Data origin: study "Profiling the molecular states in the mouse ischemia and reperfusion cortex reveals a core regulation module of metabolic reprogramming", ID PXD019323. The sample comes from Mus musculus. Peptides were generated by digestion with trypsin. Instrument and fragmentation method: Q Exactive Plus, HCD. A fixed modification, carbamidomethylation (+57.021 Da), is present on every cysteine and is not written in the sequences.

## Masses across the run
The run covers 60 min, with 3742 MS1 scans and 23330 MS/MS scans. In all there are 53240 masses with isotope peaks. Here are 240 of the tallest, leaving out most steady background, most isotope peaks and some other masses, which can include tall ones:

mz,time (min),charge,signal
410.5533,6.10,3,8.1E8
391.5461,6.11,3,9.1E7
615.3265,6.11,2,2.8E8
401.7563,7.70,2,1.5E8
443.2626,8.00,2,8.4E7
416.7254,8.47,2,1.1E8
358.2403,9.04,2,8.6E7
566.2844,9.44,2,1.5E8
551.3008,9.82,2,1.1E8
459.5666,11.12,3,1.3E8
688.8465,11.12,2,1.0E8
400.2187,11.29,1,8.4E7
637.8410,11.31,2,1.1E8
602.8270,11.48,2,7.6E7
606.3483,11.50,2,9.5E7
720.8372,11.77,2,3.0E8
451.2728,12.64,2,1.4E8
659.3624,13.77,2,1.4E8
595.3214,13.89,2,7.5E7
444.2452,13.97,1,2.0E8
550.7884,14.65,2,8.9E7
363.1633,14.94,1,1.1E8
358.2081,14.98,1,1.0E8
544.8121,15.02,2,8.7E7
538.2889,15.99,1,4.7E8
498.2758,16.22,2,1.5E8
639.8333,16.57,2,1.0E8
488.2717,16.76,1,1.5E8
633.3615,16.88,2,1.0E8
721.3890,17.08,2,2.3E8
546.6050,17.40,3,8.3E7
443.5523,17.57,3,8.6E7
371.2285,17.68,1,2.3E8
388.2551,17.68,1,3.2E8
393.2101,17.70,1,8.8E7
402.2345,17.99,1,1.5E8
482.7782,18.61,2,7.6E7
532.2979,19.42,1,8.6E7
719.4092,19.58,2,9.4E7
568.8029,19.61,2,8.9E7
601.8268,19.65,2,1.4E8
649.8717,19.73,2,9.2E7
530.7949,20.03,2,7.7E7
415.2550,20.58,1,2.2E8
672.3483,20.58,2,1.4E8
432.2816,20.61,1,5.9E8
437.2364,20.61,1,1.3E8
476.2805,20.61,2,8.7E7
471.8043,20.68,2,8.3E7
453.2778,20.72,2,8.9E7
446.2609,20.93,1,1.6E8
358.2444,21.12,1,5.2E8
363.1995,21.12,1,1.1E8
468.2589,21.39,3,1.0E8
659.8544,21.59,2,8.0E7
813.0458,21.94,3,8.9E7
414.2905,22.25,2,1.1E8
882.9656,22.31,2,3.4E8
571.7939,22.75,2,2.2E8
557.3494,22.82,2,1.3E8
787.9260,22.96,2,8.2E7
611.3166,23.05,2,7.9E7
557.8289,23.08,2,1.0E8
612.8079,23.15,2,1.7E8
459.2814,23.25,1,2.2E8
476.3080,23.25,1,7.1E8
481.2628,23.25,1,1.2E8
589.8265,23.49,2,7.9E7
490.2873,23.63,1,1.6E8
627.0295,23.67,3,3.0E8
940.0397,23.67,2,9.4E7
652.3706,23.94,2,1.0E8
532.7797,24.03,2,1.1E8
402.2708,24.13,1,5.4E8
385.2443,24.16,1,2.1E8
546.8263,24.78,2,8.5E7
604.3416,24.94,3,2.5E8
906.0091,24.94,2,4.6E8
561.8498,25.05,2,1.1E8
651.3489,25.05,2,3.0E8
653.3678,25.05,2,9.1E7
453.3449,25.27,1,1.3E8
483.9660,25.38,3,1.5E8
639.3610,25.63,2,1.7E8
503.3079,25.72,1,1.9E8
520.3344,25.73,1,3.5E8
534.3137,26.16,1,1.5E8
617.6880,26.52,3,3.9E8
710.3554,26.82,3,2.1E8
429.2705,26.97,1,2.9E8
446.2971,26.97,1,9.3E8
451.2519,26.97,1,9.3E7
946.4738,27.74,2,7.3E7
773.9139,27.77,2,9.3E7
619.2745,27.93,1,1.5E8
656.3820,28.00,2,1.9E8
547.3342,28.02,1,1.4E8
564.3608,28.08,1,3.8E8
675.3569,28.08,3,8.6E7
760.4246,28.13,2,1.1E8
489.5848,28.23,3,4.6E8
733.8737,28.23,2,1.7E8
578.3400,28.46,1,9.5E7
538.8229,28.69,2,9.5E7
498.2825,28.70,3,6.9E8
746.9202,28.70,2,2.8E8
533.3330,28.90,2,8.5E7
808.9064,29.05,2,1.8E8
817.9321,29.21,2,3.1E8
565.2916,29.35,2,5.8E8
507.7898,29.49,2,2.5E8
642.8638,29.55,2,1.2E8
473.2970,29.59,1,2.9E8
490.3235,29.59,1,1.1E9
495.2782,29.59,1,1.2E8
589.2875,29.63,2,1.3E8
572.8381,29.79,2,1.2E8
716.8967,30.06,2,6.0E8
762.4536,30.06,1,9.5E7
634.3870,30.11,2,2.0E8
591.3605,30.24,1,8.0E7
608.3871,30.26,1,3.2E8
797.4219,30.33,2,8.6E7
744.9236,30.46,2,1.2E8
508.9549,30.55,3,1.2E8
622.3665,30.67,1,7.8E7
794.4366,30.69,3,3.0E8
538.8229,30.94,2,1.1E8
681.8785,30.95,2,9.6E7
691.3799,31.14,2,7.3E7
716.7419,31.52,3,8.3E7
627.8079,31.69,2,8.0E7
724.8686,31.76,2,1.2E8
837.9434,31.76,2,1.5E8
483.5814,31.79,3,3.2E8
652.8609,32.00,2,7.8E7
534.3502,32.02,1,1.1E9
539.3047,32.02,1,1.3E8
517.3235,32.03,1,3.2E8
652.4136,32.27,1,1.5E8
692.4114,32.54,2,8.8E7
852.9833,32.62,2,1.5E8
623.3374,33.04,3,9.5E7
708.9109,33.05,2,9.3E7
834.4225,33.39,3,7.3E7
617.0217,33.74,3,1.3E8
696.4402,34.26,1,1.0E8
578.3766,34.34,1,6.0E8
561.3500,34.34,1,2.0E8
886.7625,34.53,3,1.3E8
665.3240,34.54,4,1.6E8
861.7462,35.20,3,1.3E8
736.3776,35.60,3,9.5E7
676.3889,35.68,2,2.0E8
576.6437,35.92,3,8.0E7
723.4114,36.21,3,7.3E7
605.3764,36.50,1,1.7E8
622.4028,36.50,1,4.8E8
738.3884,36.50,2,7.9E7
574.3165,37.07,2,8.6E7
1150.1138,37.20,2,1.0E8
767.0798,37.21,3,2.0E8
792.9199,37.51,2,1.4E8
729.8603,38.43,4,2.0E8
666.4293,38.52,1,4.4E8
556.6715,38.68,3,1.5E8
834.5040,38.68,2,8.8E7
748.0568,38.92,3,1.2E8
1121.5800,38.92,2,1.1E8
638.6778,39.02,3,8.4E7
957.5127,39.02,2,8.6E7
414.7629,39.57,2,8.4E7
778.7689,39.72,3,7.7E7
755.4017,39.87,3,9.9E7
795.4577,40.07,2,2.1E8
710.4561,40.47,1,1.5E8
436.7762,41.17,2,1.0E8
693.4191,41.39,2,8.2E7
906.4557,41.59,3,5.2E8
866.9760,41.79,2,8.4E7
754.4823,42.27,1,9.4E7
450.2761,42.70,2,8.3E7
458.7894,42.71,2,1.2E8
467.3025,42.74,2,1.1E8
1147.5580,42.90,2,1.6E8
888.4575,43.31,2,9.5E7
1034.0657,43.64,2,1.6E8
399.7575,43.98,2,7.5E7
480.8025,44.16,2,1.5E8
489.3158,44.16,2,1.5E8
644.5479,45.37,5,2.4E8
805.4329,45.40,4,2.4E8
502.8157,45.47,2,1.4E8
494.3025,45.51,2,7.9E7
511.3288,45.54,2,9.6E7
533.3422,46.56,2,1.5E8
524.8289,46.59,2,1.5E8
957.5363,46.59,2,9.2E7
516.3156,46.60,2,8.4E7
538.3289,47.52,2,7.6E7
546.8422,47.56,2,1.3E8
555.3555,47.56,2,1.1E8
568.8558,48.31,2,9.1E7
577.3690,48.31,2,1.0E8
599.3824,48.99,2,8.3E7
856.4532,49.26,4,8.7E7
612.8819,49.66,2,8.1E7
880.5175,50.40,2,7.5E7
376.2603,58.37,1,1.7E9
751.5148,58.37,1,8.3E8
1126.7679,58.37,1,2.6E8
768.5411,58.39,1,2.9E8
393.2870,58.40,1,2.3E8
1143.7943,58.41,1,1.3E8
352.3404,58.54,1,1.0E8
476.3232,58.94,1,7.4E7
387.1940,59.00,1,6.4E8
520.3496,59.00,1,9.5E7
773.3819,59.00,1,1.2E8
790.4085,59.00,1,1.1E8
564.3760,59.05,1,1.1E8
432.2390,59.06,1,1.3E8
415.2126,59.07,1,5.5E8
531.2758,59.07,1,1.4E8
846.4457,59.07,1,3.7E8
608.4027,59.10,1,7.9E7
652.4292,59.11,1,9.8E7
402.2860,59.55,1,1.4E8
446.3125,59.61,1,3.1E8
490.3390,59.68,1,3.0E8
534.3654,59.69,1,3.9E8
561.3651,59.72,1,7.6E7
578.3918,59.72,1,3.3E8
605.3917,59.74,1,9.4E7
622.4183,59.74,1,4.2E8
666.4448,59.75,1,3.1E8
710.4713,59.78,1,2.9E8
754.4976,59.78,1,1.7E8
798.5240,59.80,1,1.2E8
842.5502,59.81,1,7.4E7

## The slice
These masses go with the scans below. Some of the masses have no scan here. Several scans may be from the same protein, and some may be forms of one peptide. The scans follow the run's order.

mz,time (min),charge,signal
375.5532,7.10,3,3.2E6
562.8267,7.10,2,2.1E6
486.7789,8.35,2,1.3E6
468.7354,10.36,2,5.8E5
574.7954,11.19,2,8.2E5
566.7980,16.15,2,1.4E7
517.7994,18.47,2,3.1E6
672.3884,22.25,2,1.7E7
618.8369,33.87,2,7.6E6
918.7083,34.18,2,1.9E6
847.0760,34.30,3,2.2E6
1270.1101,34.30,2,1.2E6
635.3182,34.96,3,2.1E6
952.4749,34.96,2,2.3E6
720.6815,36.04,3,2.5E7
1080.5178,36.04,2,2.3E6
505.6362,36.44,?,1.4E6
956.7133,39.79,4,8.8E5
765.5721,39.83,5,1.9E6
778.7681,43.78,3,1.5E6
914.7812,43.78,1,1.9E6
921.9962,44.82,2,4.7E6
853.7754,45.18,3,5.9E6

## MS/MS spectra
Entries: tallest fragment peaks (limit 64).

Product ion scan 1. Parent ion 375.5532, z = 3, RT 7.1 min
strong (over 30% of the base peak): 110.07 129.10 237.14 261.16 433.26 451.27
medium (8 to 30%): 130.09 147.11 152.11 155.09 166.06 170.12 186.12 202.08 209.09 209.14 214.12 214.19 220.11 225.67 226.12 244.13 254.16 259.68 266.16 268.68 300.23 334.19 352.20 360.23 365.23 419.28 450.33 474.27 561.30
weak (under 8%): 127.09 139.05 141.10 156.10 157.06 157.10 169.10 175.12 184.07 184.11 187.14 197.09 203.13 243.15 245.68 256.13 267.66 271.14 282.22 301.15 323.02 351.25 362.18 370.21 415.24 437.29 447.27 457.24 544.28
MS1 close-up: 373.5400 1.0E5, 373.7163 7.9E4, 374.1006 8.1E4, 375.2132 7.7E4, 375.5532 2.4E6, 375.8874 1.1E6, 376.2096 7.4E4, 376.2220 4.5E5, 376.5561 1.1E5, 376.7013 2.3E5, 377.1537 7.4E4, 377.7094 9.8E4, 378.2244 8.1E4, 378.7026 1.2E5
First choice: VHK[+86.0368]ISNVNK - 90%
Source protein: Alpha-actinin-1 (Actn1, Q7TPR4)
What each peak is: 110.07 = immonium H, 129.10 = y1-H2O, 130.09 = y1-NH3, 147.11 = y1, 184.07 = int(SN-H2O), 186.12 = int(NV-CO), 202.08 = int(SN), 209.14 = a2, 214.12 = int(NV), 237.14 = b2, 243.15 = y2-H2O, 244.13 = y2-NH3, 261.16 = y2, 301.15 = int(SNV), 352.20 = int(HK[+86.0368]), 360.23 = y3, 433.26 = b3-H2O, 451.27 = b3, 457.24 = y4-NH3, 474.27 = y4, 544.28 = y5-NH3, 561.30 = y5

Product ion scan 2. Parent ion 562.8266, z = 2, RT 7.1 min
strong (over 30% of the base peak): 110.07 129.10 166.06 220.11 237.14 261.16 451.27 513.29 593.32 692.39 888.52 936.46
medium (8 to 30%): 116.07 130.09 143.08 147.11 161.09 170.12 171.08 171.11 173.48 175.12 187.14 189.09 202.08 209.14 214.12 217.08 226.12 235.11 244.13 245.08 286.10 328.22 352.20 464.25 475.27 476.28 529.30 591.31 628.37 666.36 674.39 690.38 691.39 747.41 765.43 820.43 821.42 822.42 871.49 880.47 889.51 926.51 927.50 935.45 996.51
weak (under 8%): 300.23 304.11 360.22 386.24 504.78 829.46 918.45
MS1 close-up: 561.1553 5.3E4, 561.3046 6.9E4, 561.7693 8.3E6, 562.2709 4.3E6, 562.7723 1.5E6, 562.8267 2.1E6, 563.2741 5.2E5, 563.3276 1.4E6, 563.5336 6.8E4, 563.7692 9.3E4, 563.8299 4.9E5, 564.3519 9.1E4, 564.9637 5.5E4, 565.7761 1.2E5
Same neutral mass as scan 1, at another charge and at about the same time. The peaks in common include that scan's b2, b3, y1, y2 and y3.
First choice: VHK[+86.0368]ISNVNK - 90%
Source protein: Alpha-actinin-1 (Actn1, Q7TPR4)
What each peak is: 110.07 = immonium H, 129.10 = y1-H2O, 130.09 = y1-NH3, 147.11 = y1, 209.14 = a2, 237.14 = b2, 244.13 = y2-NH3, 261.16 = y2, 360.22 = y3, 451.27 = b3, 504.78 = y8-NH3++, 513.29 = y8++, 529.30 = int(K[+86.0368]ISN), 674.39 = y6, 747.41 = b6-H2O, 765.43 = b6, 871.49 = y7-NH3, 888.52 = y7

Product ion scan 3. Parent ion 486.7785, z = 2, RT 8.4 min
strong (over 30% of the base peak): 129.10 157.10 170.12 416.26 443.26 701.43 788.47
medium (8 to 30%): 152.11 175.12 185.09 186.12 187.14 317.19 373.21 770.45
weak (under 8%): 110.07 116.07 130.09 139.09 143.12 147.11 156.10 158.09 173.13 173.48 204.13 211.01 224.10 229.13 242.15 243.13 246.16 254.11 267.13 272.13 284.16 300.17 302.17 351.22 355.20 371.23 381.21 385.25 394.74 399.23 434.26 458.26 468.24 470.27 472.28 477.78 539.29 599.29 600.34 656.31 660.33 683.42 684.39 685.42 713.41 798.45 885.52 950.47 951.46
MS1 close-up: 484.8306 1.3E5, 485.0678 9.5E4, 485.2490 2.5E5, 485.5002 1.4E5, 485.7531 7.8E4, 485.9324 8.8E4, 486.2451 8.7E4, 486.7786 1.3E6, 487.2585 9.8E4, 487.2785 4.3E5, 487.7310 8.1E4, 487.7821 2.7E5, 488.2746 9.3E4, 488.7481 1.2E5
First choice: SPSK[+86.0368]AVAAR - 90%
Source protein: Protein transport protein Sec61 subunit beta (Sec61b, Q9CQS8)
What each peak is: 157.10 = a2, 158.09 = y1-NH3, 175.12 = y1, 185.09 = b2, 229.13 = y2-NH3, 242.15 = int(AVA), 246.16 = y2, 254.11 = b3-H2O, 272.13 = b3, 284.16 = int(SK[+86.0368]-H2O), 300.17 = y3-NH3, 302.17 = int(SK[+86.0368]), 317.19 = y3, 351.22 = y6++, 355.20 = b7-H2O++, 373.21 = int(SK[+86.0368]A), 381.21 = int(PSK[+86.0368]-H2O), 385.25 = int(K[+86.0368]AV), 394.74 = y7++, 399.23 = int(PSK[+86.0368]), 416.26 = y4, 434.26 = y8-H2O++, 443.26 = y8++, 468.24 = b4-H2O, 472.28 = int(SK[+86.0368]AV), 477.78 = prec-H2O++, 539.29 = b5-H2O, 701.43 = y6, 770.45 = y7-H2O, 788.47 = y7, 885.52 = y8

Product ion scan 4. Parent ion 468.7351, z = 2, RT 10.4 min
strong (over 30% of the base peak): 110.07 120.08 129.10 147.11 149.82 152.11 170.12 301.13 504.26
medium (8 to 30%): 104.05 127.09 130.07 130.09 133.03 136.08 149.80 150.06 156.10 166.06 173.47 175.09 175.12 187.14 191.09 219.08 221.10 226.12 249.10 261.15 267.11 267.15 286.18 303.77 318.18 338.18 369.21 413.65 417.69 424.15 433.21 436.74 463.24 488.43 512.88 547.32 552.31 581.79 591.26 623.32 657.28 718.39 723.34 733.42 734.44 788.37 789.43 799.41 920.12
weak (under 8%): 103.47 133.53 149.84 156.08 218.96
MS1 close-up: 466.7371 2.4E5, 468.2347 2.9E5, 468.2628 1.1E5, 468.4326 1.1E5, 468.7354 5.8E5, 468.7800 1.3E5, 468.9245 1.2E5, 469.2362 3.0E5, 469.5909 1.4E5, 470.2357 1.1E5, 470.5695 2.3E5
First choice: M[+15.9949]AK[+86.0368]WGNK - 90%
Source protein: Glutathione S-transferase Mu 5 (Gstm5, P48774)
What each peak is: 104.05 = immonium M, 129.10 = y1-H2O, 130.09 = y1-NH3, 147.11 = y1, 191.09 = a2, 219.08 = b2, 261.15 = y2, 318.18 = y3, 369.21 = b3-CH4SO, 433.21 = b3, 504.26 = y4, 718.39 = y5, 789.43 = y6

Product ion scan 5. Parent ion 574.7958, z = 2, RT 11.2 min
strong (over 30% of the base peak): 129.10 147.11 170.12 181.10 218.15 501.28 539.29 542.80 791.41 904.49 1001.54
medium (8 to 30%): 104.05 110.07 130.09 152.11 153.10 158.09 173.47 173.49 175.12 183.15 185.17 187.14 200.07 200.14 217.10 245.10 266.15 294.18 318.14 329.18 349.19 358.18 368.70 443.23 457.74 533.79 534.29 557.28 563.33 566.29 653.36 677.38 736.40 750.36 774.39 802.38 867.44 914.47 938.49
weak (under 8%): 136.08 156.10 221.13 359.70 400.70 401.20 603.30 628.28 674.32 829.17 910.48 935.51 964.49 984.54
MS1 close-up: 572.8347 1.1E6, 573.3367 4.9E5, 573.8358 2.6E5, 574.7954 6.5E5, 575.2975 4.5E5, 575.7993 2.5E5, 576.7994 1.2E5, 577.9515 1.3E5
First choice: M[+15.9949]PINNK[+86.0368]MAK - 90%
Source protein: Glutathione S-transferase Mu 5 (Gstm5, P48774)
What each peak is: 104.05 = immonium M, 129.10 = y1-H2O, 130.09 = y1-NH3, 147.11 = y1, 181.10 = b2-CH4SO, 200.14 = y2-H2O, 217.10 = a2, 218.15 = y2, 245.10 = b2, 294.18 = b3-CH4SO, 329.18 = int(NK[+86.0368]), 349.19 = y3, 358.18 = b3, 400.70 = b6++, 401.20 = b6++ iso1, 443.23 = int(NNK[+86.0368]), 501.28 = y8++, 542.80 = prec-CH4SO++, 563.33 = y4, 566.29 = prec-NH3++, 653.36 = int(PINNK[+86.0368]), 677.38 = y5, 736.40 = b6-CH4SO, 774.39 = y6-NH3, 791.41 = y6, 867.44 = b7-CH4SO, 904.49 = y7, 1001.54 = y8

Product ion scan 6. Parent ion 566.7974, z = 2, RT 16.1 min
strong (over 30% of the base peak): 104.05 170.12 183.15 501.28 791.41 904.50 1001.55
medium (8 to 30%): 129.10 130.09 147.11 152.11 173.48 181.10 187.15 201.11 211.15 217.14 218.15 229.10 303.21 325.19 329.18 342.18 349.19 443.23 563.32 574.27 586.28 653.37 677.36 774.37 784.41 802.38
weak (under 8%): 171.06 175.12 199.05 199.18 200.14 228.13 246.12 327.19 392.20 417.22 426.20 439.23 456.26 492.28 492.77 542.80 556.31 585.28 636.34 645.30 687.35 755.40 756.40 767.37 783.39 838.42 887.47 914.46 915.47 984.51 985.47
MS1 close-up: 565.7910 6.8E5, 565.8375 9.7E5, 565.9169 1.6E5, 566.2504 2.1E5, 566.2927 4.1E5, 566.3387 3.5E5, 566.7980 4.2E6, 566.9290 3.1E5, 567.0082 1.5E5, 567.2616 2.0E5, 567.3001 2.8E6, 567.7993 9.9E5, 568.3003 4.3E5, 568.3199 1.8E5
Compared with scan 5, this peptide measures about 16.00 Da lighter. Recurring here: that scan's y2, y3, y4, y5, y6, y7, y8 and y8++. Moved by the same mass: scan 5's b2 to 229.10, b3 to 342.18.
First choice: MPINNK[+86.0368]MAK - 90%
Source protein: Glutathione S-transferase Mu 5 (Gstm5, P48774)
What each peak is: 104.05 = immonium M, 129.10 = y1-H2O, 130.09 = y1-NH3, 147.11 = y1, 183.15 = int(PI-CO), 200.14 = y2-H2O, 201.11 = a2, 211.15 = int(PI), 218.15 = y2, 228.13 = int(IN), 229.10 = b2, 325.19 = int(PIN), 329.18 = int(NK[+86.0368]), 342.18 = b3, 349.19 = y3, 417.22 = int(K[+86.0368]MA), 443.23 = int(NNK[+86.0368]), 492.77 = y8-NH3++, 501.28 = y8++, 556.31 = int(INNK[+86.0368]), 563.32 = y4, 574.27 = int(NNK[+86.0368]M), 653.37 = int(PINNK[+86.0368]), 677.36 = y5, 767.37 = b6-NH3, 784.41 = b6, 791.41 = y6, 887.47 = y7-NH3, 904.50 = y7, 984.51 = y8-NH3, 1001.55 = y8

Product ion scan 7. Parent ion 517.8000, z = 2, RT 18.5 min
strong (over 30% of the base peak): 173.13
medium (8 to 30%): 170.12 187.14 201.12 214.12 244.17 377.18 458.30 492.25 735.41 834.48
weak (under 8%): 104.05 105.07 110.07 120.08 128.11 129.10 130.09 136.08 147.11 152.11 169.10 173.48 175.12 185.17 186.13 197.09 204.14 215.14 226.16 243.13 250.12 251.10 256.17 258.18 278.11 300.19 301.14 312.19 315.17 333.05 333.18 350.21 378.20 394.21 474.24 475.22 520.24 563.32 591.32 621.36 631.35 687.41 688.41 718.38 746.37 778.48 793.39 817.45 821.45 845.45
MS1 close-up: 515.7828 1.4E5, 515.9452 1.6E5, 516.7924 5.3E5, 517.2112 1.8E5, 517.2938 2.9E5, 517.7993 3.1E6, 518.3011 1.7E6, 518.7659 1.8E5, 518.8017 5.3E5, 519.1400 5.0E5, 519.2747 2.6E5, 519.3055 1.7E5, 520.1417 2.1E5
First choice: SIVNYK[+86.0368]PK - 90%
Source protein: Alpha-actinin-1 (Actn1, Q7TPR4)
What each peak is: 129.10 = y1-H2O, 130.09 = y1-NH3, 136.08 = immonium Y, 147.11 = y1, 173.13 = a2, 186.13 = int(VN-CO), 201.12 = b2, 214.12 = int(VN), 226.16 = y2-H2O, 244.17 = y2, 250.12 = int(NY-CO), 278.11 = int(NY), 300.19 = b3, 312.19 = int(K[+86.0368]P), 350.21 = int(YK[+86.0368]-CO), 377.18 = int(VNY), 378.20 = int(YK[+86.0368]), 458.30 = y3, 492.25 = int(NYK[+86.0368]), 591.32 = int(VNYK[+86.0368]), 621.36 = y4, 718.38 = y5-NH3, 735.41 = y5, 817.45 = y6-NH3, 834.48 = y6

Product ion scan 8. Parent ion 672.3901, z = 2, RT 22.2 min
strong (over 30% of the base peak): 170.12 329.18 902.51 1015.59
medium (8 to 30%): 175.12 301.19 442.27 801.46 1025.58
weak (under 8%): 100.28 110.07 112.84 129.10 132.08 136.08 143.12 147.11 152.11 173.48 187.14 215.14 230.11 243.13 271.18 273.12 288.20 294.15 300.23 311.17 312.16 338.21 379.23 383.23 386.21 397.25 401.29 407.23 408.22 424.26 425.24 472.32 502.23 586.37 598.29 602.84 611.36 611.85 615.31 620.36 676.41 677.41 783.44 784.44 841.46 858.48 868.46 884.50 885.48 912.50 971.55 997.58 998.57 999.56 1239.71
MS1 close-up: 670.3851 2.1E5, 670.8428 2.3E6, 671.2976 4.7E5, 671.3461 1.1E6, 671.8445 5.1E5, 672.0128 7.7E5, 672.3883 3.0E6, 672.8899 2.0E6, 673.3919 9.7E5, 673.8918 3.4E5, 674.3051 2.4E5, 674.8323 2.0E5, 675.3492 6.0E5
First choice: NK[+86.0368]ITQSNAILR - 90%
Source protein: Glutathione S-transferase Mu 5 (Gstm5, P48774)
What each peak is: 175.12 = y1, 187.14 = int(IT-CO), 215.14 = int(IT), 230.11 = int(TQ), 271.18 = y2-NH3, 273.12 = int(SNA), 288.20 = y2, 301.19 = a2, 311.17 = b2-H2O, 312.16 = b2-NH3, 329.18 = b2, 386.21 = int(SNAI), 401.29 = y3, 424.26 = b3-H2O, 425.24 = b3-NH3, 442.27 = b3, 472.32 = y4, 586.37 = y5, 784.44 = y7-NH3, 801.46 = y7, 884.50 = y8-H2O, 885.48 = y8-NH3, 902.51 = y8, 997.58 = y9-H2O, 998.57 = y9-NH3, 1015.59 = y9

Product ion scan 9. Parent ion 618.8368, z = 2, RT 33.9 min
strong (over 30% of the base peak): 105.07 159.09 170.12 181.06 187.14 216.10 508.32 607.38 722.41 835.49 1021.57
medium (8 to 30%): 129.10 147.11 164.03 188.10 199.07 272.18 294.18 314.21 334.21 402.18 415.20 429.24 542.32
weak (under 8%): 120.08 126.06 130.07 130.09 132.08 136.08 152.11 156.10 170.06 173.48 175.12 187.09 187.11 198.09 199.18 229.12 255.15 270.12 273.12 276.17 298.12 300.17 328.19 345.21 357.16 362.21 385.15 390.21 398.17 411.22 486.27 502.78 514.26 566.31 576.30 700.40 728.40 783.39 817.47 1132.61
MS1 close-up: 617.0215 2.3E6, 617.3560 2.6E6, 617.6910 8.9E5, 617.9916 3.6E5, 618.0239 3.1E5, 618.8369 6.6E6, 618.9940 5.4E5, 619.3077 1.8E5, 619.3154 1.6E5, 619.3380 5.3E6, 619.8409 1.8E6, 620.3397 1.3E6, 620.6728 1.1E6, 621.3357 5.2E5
First choice: SQWLDVK[+86.0368]FK - 90%
Source protein: Glutathione S-transferase Mu 5 (Gstm5, P48774)
What each peak is: 120.08 = immonium F, 129.10 = y1-H2O, 130.09 = y1-NH3, 147.11 = y1, 159.09 = immonium W, 188.10 = a2, 198.09 = b2-H2O, 199.07 = b2-NH3, 216.10 = b2, 229.12 = int(LD), 272.18 = int(WL-CO), 276.17 = y2-H2O, 294.18 = y2, 300.17 = int(WL), 314.21 = int(VK[+86.0368]), 328.19 = int(LDV), 334.21 = int(K[+86.0368]F-CO), 362.21 = int(K[+86.0368]F), 385.15 = b3-NH3, 402.18 = b3, 415.20 = int(WLD), 429.24 = int(DVK[+86.0368]), 508.32 = y3, 542.32 = int(LDVK[+86.0368]), 566.31 = y8-H2O++, 576.30 = int(DVK[+86.0368]F), 607.38 = y4, 722.41 = y5, 835.49 = y6, 1021.57 = y7, 1132.61 = y8-NH3

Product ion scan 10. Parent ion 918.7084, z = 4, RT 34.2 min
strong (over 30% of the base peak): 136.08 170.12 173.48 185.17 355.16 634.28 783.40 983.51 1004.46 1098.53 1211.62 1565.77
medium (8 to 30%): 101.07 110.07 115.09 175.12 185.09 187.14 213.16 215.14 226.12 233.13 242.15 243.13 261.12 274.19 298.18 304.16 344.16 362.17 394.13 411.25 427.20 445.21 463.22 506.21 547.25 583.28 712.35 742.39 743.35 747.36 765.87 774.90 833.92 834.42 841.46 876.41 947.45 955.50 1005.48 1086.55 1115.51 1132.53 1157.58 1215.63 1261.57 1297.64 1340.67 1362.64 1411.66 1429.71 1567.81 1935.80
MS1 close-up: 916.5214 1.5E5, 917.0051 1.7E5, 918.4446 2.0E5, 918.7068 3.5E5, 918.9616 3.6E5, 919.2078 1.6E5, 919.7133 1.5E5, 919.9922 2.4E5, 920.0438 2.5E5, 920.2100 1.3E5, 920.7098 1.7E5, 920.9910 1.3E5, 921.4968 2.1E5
First choice: IVQTYHVNMAGTNPYTTITPQEIN[+0.9840]GK[+86.0368]WDHVR as its M+1 isotope - 40%
Source protein: Alpha-actinin-1 (Actn1, Q7TPR4), if the peptide is right
What each peak is: 101.07 = immonium Q, 110.07 = immonium H, 136.08 = immonium Y, 175.12 = y1, 185.17 = a2, 187.14 = int(TI-CO), 213.16 = b2, 215.14 = int(TI), 226.12 = int(PQ), 233.13 = int(PY-CO), 243.13 = int(EI), 261.12 = int(PY), 274.19 = y2, 344.16 = int(PYT-H2O), 355.16 = int(PQE), 362.17 = int(PYT), 411.25 = y3, 463.22 = int(PYTT), 712.35 = y5, 742.39 = b6, 783.40 = y12++, 833.92 = y13++, 834.42 = y13++ iso1, 841.46 = b7, 955.50 = b8, 983.51 = y7, 1086.55 = b9, 1098.53 = y8, 1157.58 = b10, 1211.62 = y9, 1297.64 = b12-H2O, 1340.67 = y10, 1411.66 = b13-H2O, 1429.71 = b13, 1565.77 = y12

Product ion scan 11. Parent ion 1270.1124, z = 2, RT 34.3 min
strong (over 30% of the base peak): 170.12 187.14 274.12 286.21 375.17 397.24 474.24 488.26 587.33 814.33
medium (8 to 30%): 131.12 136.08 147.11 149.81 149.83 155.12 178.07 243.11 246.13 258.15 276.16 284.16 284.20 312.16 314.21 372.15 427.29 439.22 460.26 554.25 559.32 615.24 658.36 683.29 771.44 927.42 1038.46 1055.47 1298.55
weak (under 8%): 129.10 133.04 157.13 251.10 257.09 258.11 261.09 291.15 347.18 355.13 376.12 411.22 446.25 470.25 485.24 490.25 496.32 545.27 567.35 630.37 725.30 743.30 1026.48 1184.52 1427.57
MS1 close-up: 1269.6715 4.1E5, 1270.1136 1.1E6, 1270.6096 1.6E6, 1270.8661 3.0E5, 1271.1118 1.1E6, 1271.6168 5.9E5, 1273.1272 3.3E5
First choice: ICK[+86.0368]VLAVNQENEQLMEDYEK - 90%
Source protein: Alpha-actinin-1 (Actn1, Q7TPR4)
What each peak is: 129.10 = y1-H2O, 133.04 = immonium C(cam), 136.08 = immonium Y, 147.11 = y1, 246.13 = a2, 258.15 = y2-H2O, 274.12 = b2, 276.16 = y2, 284.20 = int(VLA), 372.15 = int(NQE), 376.12 = int(MED), 427.29 = int(K[+86.0368]VL), 439.22 = y3, 460.26 = a3, 470.25 = b3-H2O, 474.24 = int(CK[+86.0368]V), 485.24 = int(NEQL), 488.26 = b3, 554.25 = y4, 587.33 = b4, 683.29 = y5, 771.44 = b6, 814.33 = y6, 927.42 = y7, 1026.48 = y17++, 1038.46 = y8-NH3, 1055.47 = y8, 1184.52 = y9, 1298.55 = y10

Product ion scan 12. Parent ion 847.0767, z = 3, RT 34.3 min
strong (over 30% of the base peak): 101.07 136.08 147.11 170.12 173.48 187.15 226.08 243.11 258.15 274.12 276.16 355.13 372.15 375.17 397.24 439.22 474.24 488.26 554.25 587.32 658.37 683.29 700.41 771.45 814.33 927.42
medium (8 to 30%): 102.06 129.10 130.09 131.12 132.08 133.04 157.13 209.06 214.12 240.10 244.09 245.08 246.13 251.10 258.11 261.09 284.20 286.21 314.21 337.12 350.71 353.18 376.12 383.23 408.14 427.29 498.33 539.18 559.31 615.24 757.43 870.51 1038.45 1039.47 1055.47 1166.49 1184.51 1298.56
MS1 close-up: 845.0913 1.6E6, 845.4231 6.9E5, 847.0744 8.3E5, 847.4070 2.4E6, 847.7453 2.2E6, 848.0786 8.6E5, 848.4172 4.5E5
The same neutral mass as scan 11, at another charge and at about the same time. Recurring here: scan 11's y3, y4, y5, y6, y7, y8, y9 and y10.
First choice: ICK[+86.0368]VLAVNQENEQLMEDYEK - 90%
Source protein: Alpha-actinin-1 (Actn1, Q7TPR4)
What each peak is: 101.07 = immonium Q, 102.06 = immonium E, 129.10 = y1-H2O, 130.09 = y1-NH3, 133.04 = immonium C(cam), 136.08 = immonium Y, 147.11 = y1, 214.12 = int(VN), 226.08 = int(EN-H2O), 240.10 = int(QE-H2O), 243.11 = int(NQ), 244.09 = int(EN), 245.08 = int(ED), 246.13 = a2, 258.11 = int(QE), 258.15 = y2-H2O, 261.09 = int(ME), 274.12 = b2, 276.16 = y2, 284.20 = int(VLA), 286.21 = int(K[+86.0368]V-CO), 314.21 = int(K[+86.0368]V), 350.71 = b5++, 372.15 = int(NQE), 375.17 = int(CK[+86.0368]), 376.12 = int(MED), 408.14 = int(EDY), 427.29 = int(K[+86.0368]VL), 439.22 = y3, 474.24 = int(CK[+86.0368]V), 488.26 = b3, 498.33 = int(K[+86.0368]VLA), 539.18 = int(MEDY), 554.25 = y4, 587.32 = b4, 683.29 = y5, 700.41 = b5, 771.45 = b6, 814.33 = y6, 870.51 = b7, 927.42 = y7, 1038.45 = y8-NH3, 1055.47 = y8, 1184.51 = y9, 1298.56 = y10

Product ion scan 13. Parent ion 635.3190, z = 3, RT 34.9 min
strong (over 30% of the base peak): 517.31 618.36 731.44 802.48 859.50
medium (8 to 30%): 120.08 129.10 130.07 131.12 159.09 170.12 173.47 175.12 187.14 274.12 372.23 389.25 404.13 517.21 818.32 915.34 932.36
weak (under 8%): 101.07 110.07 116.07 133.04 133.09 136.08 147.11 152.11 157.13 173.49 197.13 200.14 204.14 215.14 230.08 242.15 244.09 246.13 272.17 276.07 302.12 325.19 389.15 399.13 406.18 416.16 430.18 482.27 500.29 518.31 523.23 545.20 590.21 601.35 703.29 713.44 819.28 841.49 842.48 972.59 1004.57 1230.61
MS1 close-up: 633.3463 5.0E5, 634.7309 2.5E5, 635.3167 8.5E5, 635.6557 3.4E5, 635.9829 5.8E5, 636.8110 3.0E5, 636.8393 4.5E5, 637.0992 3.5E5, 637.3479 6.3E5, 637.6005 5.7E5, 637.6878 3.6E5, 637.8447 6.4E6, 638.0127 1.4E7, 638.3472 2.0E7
First choice: ICDQWDNLGALTQK[+86.0368]R - 90%
Source protein: Alpha-actinin-1 (Actn1, Q7TPR4)
What each peak is: 101.07 = immonium Q, 133.04 = immonium C(cam), 159.09 = immonium W, 175.12 = y1, 187.14 = int(LT-CO), 197.13 = int(LT-H2O), 215.14 = int(LT), 230.08 = int(DN), 242.15 = int(LGA), 244.09 = int(DQ), 246.13 = a2, 274.12 = b2, 276.07 = int(CD), 302.12 = int(WD), 372.23 = y2-NH3, 389.15 = b3, 389.25 = y2, 404.13 = int(CDQ), 416.16 = int(WDN), 430.18 = int(DQW), 517.21 = b4, 517.31 = y3, 590.21 = int(CDQW), 618.36 = y4, 703.29 = b5, 713.44 = y5-H2O, 731.44 = y5, 802.48 = y6, 818.32 = b6, 841.49 = y7-H2O, 842.48 = y7-NH3, 859.50 = y7, 915.34 = b7-NH3, 932.36 = b7, 972.59 = y8

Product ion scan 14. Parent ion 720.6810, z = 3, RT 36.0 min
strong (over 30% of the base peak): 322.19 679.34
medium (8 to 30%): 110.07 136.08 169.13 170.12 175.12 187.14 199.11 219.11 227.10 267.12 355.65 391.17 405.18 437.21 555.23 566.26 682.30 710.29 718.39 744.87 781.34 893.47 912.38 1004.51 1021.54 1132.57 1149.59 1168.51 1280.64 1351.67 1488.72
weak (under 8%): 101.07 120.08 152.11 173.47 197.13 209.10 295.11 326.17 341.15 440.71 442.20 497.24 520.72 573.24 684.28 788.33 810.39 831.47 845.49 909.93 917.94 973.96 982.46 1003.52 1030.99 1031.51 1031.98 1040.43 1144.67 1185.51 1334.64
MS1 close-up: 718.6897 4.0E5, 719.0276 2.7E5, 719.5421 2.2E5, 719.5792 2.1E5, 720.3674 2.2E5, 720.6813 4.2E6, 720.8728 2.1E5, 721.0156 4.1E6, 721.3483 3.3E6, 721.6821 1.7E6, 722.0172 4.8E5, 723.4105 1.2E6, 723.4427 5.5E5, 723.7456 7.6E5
First choice: VPENTMHAMQQK[+86.0368]LEDFR - 90%
Source protein: Alpha-actinin-1 (Actn1, Q7TPR4)
What each peak is: 101.07 = immonium Q, 110.07 = immonium H, 120.08 = immonium F, 169.13 = a2, 175.12 = y1, 197.13 = b2, 199.11 = int(PE-CO), 209.10 = int(HA), 219.11 = y3++, 227.10 = int(PE), 322.19 = y2, 326.17 = b3, 341.15 = int(PEN), 405.18 = b7++, 437.21 = y3, 440.71 = b8++, 442.20 = int(PENT), 566.26 = y4, 573.24 = int(PENTM), 679.34 = y5, 710.29 = int(PENTMH), 744.87 = y11++, 810.39 = y12++, 893.47 = y6, 917.94 = y14++, 973.96 = y15-NH3++, 982.46 = y15++, 1003.52 = y7-H2O, 1004.51 = y7-NH3, 1021.54 = y7, 1030.99 = y16++, 1132.57 = y8-NH3, 1149.59 = y8, 1280.64 = y9, 1334.64 = y10-NH3, 1351.67 = y10, 1488.72 = y11

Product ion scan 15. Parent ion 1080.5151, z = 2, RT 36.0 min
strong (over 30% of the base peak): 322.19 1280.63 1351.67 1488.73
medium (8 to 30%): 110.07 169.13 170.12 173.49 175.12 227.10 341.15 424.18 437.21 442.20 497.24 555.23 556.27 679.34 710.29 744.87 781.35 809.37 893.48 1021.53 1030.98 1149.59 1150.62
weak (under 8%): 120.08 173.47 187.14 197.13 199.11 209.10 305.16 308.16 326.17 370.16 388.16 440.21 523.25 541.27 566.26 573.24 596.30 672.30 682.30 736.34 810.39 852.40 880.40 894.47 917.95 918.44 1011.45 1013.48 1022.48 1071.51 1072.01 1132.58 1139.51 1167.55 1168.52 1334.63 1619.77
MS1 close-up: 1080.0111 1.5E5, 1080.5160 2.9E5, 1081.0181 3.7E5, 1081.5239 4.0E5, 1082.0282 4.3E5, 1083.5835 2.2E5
The same neutral mass as scan 14, in a different charge state and at about the same time. Shared peaks include scan 14's y8, y9, y10, y11, y11++, y12++, y14++ and y16++.
First choice: VPENTMHAMQQK[+86.0368]LEDFR - 90%
Source protein: Alpha-actinin-1 (Actn1, Q7TPR4)
What each peak is: 110.07 = immonium H, 120.08 = immonium F, 169.13 = a2, 175.12 = y1, 197.13 = b2, 199.11 = int(PE-CO), 209.10 = int(HA), 227.10 = int(PE), 305.16 = y2-NH3, 308.16 = b3-H2O, 322.19 = y2, 326.17 = b3, 341.15 = int(PEN), 370.16 = int(TMH), 388.16 = int(MQQ), 437.21 = y3, 440.21 = b4, 442.20 = int(PENT), 523.25 = b5-H2O, 541.27 = b5, 566.26 = y4, 573.24 = int(PENTM), 672.30 = b6, 679.34 = y5, 710.29 = int(PENTMH), 744.87 = y11++, 809.37 = b7, 810.39 = y12++, 852.40 = y13-NH3++, 880.40 = b8, 893.48 = y6, 917.95 = y14++, 1011.45 = b9, 1021.53 = y7, 1022.48 = y16-NH3++, 1030.98 = y16++, 1071.51 = prec-H2O++, 1072.01 = prec-NH3++, 1132.58 = y8-NH3, 1139.51 = b10, 1149.59 = y8, 1280.63 = y9, 1334.63 = y10-NH3, 1351.67 = y10, 1488.73 = y11, 1619.77 = y12

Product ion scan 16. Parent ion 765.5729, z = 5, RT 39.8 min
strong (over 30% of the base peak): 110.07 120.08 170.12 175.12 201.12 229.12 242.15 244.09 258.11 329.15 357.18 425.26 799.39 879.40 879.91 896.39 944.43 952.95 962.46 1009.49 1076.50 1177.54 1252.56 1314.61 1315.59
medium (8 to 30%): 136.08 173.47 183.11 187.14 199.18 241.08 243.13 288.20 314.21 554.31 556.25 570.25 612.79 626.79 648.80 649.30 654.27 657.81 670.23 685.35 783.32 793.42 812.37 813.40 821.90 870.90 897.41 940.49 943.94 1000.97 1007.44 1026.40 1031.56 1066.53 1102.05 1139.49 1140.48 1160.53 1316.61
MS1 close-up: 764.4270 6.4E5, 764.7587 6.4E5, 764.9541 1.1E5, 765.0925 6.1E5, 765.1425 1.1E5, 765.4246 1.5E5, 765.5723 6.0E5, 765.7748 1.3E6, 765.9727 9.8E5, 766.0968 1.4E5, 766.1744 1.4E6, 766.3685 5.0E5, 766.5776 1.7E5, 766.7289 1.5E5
First choice: IDQLECDHQLIQEALIFDNK[+86.0368]HTNYNMEHIR - 90%
Source protein: Alpha-actinin-1 (Actn1, Q7TPR4)
What each peak is: 110.07 = immonium H, 120.08 = immonium F, 136.08 = immonium Y, 175.12 = y1, 201.12 = a2, 229.12 = b2, 242.15 = int(QL), 243.13 = int(LE), 244.09 = int(DQ), 258.11 = int(QE), 288.20 = y2, 329.15 = int(QEA), 357.18 = b3, 425.26 = y3, 554.31 = y4, 570.25 = b9++, 626.79 = b10++, 648.80 = y10-H2O++, 649.30 = y10-H2O++ iso1, 657.81 = y10++, 685.35 = y5, 799.39 = y6, 821.90 = y12++, 870.90 = y13-NH3++, 879.40 = y13++, 943.94 = y14-H2O++, 952.95 = y14++, 962.46 = y7, 1000.97 = y15-NH3++, 1009.49 = y15++, 1076.50 = y8, 1139.49 = b9, 1160.53 = y9-NH3, 1177.54 = y9, 1252.56 = b10, 1314.61 = y10

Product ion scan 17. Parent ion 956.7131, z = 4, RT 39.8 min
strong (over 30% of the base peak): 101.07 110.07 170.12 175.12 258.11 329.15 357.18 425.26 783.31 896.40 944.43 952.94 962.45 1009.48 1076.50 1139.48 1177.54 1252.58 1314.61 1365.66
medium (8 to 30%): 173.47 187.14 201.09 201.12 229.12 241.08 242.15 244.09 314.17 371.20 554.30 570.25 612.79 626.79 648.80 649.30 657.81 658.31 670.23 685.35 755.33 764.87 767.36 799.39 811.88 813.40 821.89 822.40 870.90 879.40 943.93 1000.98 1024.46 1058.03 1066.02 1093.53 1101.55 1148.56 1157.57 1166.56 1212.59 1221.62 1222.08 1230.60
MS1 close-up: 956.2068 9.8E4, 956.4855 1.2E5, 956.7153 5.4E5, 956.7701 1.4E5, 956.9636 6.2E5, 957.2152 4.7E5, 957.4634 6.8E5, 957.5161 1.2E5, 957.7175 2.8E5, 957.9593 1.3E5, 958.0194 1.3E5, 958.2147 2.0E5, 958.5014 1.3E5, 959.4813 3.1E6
Same neutral mass as scan 16, at another charge and at about the same time. Recurring here: scan 16's y8, y9, y10, y10++, y12++, y13++, y14++ and y15++.
First choice: IDQLECDHQLIQEALIFDNK[+86.0368]HTNYNMEHIR - 90%
Source protein: Alpha-actinin-1 (Actn1, Q7TPR4)
What each peak is: 101.07 = immonium Q, 110.07 = immonium H, 175.12 = y1, 201.09 = int(EA), 201.12 = a2, 229.12 = b2, 242.15 = int(QL), 244.09 = int(DQ), 258.11 = int(QE), 314.17 = int(EAL), 329.15 = int(QEA), 357.18 = b3, 371.20 = int(QLE), 425.26 = y3, 554.30 = y4, 570.25 = b9++, 626.79 = b10++, 648.80 = y10-H2O++, 649.30 = y10-H2O++ iso1, 657.81 = y10++, 658.31 = y10++ iso1, 685.35 = y5, 764.87 = y11++, 799.39 = y6, 811.88 = b13++, 821.89 = y12++, 822.40 = y12++ iso1, 870.90 = y13-NH3++, 879.40 = y13++, 943.93 = y14-H2O++, 952.94 = y14++, 962.45 = y7, 1000.98 = y15-NH3++, 1009.48 = y15++, 1066.02 = y16++, 1076.50 = y8, 1101.55 = y17++, 1139.48 = b9, 1148.56 = b19++, 1177.54 = y9, 1314.61 = y10, 1365.66 = b11

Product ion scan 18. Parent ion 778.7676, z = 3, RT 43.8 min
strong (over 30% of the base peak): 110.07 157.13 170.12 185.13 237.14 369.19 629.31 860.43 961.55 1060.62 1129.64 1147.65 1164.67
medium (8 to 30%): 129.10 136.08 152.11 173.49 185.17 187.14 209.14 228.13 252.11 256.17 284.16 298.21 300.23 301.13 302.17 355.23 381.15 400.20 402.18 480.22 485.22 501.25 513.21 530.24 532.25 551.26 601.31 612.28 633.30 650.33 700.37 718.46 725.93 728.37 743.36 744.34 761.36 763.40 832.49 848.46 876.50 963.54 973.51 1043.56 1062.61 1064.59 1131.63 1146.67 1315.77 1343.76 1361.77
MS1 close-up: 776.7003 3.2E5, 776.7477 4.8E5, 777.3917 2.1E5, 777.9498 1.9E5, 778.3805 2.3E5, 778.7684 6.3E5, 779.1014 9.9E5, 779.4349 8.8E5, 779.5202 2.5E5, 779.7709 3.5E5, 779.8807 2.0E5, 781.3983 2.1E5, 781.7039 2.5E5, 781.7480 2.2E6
First choice: LAILGIHNEVSK[+86.0368]IVQTYHVN - 90%
Source protein: Alpha-actinin-1 (Actn1, Q7TPR4)
What each peak is: 110.07 = immonium H, 136.08 = immonium Y, 157.13 = a2, 185.13 = b2, 209.14 = int(HV-CO), 228.13 = int(VQ), 237.14 = int(HV), 252.11 = int(HN), 284.16 = int(SK[+86.0368]-H2O), 298.21 = b3, 301.13 = int(YH), 302.17 = int(SK[+86.0368]), 355.23 = int(AILG), 369.19 = y3, 381.15 = int(HNE), 400.20 = int(YHV), 402.18 = int(TYH), 480.22 = int(HNEV), 501.25 = int(TYHV), 530.24 = int(QTYH), 532.25 = y4, 633.30 = y5, 718.46 = b7, 744.34 = y6-NH3, 761.36 = y6, 860.43 = y7, 961.55 = b9, 973.51 = y8, 1043.56 = b18-NH3++, 1060.62 = b10, 1129.64 = b11-H2O, 1147.65 = b11, 1343.76 = b12-H2O, 1361.77 = b12

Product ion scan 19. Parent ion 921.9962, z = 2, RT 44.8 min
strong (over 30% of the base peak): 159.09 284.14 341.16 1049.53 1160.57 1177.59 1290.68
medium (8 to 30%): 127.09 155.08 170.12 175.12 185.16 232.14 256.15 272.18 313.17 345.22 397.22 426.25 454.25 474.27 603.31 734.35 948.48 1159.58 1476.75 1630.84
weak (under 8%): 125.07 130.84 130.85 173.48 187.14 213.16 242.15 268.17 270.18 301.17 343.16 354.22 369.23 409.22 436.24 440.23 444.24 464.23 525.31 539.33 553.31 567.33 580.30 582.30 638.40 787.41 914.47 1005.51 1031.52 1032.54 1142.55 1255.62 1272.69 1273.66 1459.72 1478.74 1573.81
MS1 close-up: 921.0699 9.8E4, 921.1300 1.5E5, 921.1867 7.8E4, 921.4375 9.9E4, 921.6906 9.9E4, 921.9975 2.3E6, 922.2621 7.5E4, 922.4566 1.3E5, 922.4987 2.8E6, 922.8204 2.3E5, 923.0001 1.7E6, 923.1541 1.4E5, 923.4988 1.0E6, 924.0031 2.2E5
First choice: VIGPWIQTK[+86.0368]MEEIGR - 90%
Source protein: Alpha-actinin-1 (Actn1, Q7TPR4)
What each peak is: 127.09 = int(GP-CO), 155.08 = int(GP), 159.09 = immonium W, 175.12 = y1, 185.16 = a2, 213.16 = b2, 232.14 = y2, 242.15 = int(IQ), 256.15 = int(PW-CO), 268.17 = int(IGP), 270.18 = b3, 284.14 = int(PW), 341.16 = int(GPW), 345.22 = y3, 397.22 = int(PWI), 444.24 = int(QTK[+86.0368]), 454.25 = int(IGPW), 474.27 = y4, 553.31 = b5, 580.30 = y9-H2O++, 603.31 = y5, 734.35 = y6, 787.41 = y12++, 948.48 = y7, 1031.52 = y8-H2O, 1049.53 = y8, 1159.58 = y9-H2O, 1160.57 = y9-NH3, 1177.59 = y9, 1273.66 = y10-NH3, 1290.68 = y10, 1459.72 = y11-NH3, 1476.75 = y11, 1573.81 = y12, 1630.84 = y13

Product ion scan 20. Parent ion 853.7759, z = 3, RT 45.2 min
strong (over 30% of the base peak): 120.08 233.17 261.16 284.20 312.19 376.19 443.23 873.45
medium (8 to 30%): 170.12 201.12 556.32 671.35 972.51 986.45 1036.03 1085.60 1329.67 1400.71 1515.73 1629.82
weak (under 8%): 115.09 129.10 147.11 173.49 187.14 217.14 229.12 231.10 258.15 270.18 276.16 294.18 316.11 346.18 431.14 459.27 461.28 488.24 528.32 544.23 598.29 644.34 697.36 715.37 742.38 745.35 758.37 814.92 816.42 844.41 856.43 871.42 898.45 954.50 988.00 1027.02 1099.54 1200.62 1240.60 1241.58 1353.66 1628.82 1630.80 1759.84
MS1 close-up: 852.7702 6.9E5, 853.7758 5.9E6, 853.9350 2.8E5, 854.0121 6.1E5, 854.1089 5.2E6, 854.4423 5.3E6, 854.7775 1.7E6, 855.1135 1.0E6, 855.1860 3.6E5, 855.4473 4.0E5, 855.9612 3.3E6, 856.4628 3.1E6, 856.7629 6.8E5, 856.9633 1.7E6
First choice: FLDIPK[+70.0419]M[+15.9949]LDAEDIVGTARPDEK - 90%
Source protein: Alpha-actinin-1 (Actn1, Q7TPR4)
What each peak is: 120.08 = immonium F, 129.10 = y1-H2O, 147.11 = y1, 201.12 = int(LD-CO), 229.12 = int(LD), 233.17 = a2, 258.15 = y2-H2O, 261.16 = b2, 270.18 = int(IVG), 276.16 = y2, 316.11 = int(DAE), 376.19 = b3, 431.14 = int(DAED), 443.23 = int(PK[+70.0419]M[+15.9949]), 459.27 = int(K[+70.0419]M[+15.9949]L), 488.24 = y4, 556.32 = int(IPK[+70.0419]M[+15.9949]), 644.34 = y5, 671.35 = b11-H2O++, 697.36 = y6-H2O, 715.37 = y6, 758.37 = y14++, 814.92 = y15++, 816.42 = y7, 856.43 = y8-NH3, 873.45 = y8, 954.50 = y9-H2O, 972.51 = y9, 1027.02 = y18-H2O++, 1036.03 = y18++, 1085.60 = y10, 1200.62 = y11, 1329.67 = y12, 1400.71 = y13, 1515.73 = y14, 1628.82 = y15, 1629.82 = y15 iso1

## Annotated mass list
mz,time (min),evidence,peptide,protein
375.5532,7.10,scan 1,VHK[+86.0368]ISNVNK,Actn1
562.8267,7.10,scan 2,VHK[+86.0368]ISNVNK,Actn1
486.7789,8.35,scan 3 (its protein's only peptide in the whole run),SPSK[+86.0368]AVAAR,Sec61b (rests on one peptide)
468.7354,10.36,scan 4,M[+15.9949]AK[+86.0368]WGNK,Gstm5
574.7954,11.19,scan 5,M[+15.9949]PINNK[+86.0368]MAK,Gstm5
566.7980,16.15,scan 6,MPINNK[+86.0368]MAK,Gstm5
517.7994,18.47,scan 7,SIVNYK[+86.0368]PK,Actn1
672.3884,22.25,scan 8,NK[+86.0368]ITQSNAILR,Gstm5
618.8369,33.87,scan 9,SQWLDVK[+86.0368]FK,Gstm5
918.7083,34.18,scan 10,IVQTYHVNMAGTNPYTTITPQEIN[+0.9840]GK[+86.0368]WDHVR as its M+1 isotope (only a guess),"Actn1, if the peptide is right"
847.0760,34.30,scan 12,ICK[+86.0368]VLAVNQENEQLMEDYEK,Actn1
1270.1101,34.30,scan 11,ICK[+86.0368]VLAVNQENEQLMEDYEK,Actn1
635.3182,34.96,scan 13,ICDQWDNLGALTQK[+86.0368]R,Actn1
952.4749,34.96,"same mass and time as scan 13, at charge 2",ICDQWDNLGALTQK[+86.0368]R,Actn1
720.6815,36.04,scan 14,VPENTMHAMQQK[+86.0368]LEDFR,Actn1
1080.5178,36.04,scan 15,VPENTMHAMQQK[+86.0368]LEDFR,Actn1
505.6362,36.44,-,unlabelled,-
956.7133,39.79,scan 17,IDQLECDHQLIQEALIFDNK[+86.0368]HTNYNMEHIR,Actn1
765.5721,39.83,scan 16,IDQLECDHQLIQEALIFDNK[+86.0368]HTNYNMEHIR,Actn1
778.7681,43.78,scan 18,LAILGIHNEVSK[+86.0368]IVQTYHVN,Actn1
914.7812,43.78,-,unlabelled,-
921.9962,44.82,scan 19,VIGPWIQTK[+86.0368]MEEIGR,Actn1
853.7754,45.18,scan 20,FLDIPK[+70.0419]M[+15.9949]LDAEDIVGTARPDEK,Actn1

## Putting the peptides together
- Scans 1, 2, 7, 11, 12, 13, 14, 15, 16, 17, 18, 19 and 20: 9 peptides of Alpha-actinin-1 (Actn1, Q7TPR4). These scans cover residues 87-95, 215-236, 262-281, 301-317, 479-493, 566-585, 641-655 and 677-714 of its 892 residues. Scan 10 may belong here too.
- Scans 4, 5, 6, 8 and 9: 4 peptides of Glutathione S-transferase Mu 5 (Gstm5, P48774). These scans cover residues 47-55, 71-81 and 209-221 of its 224 residues.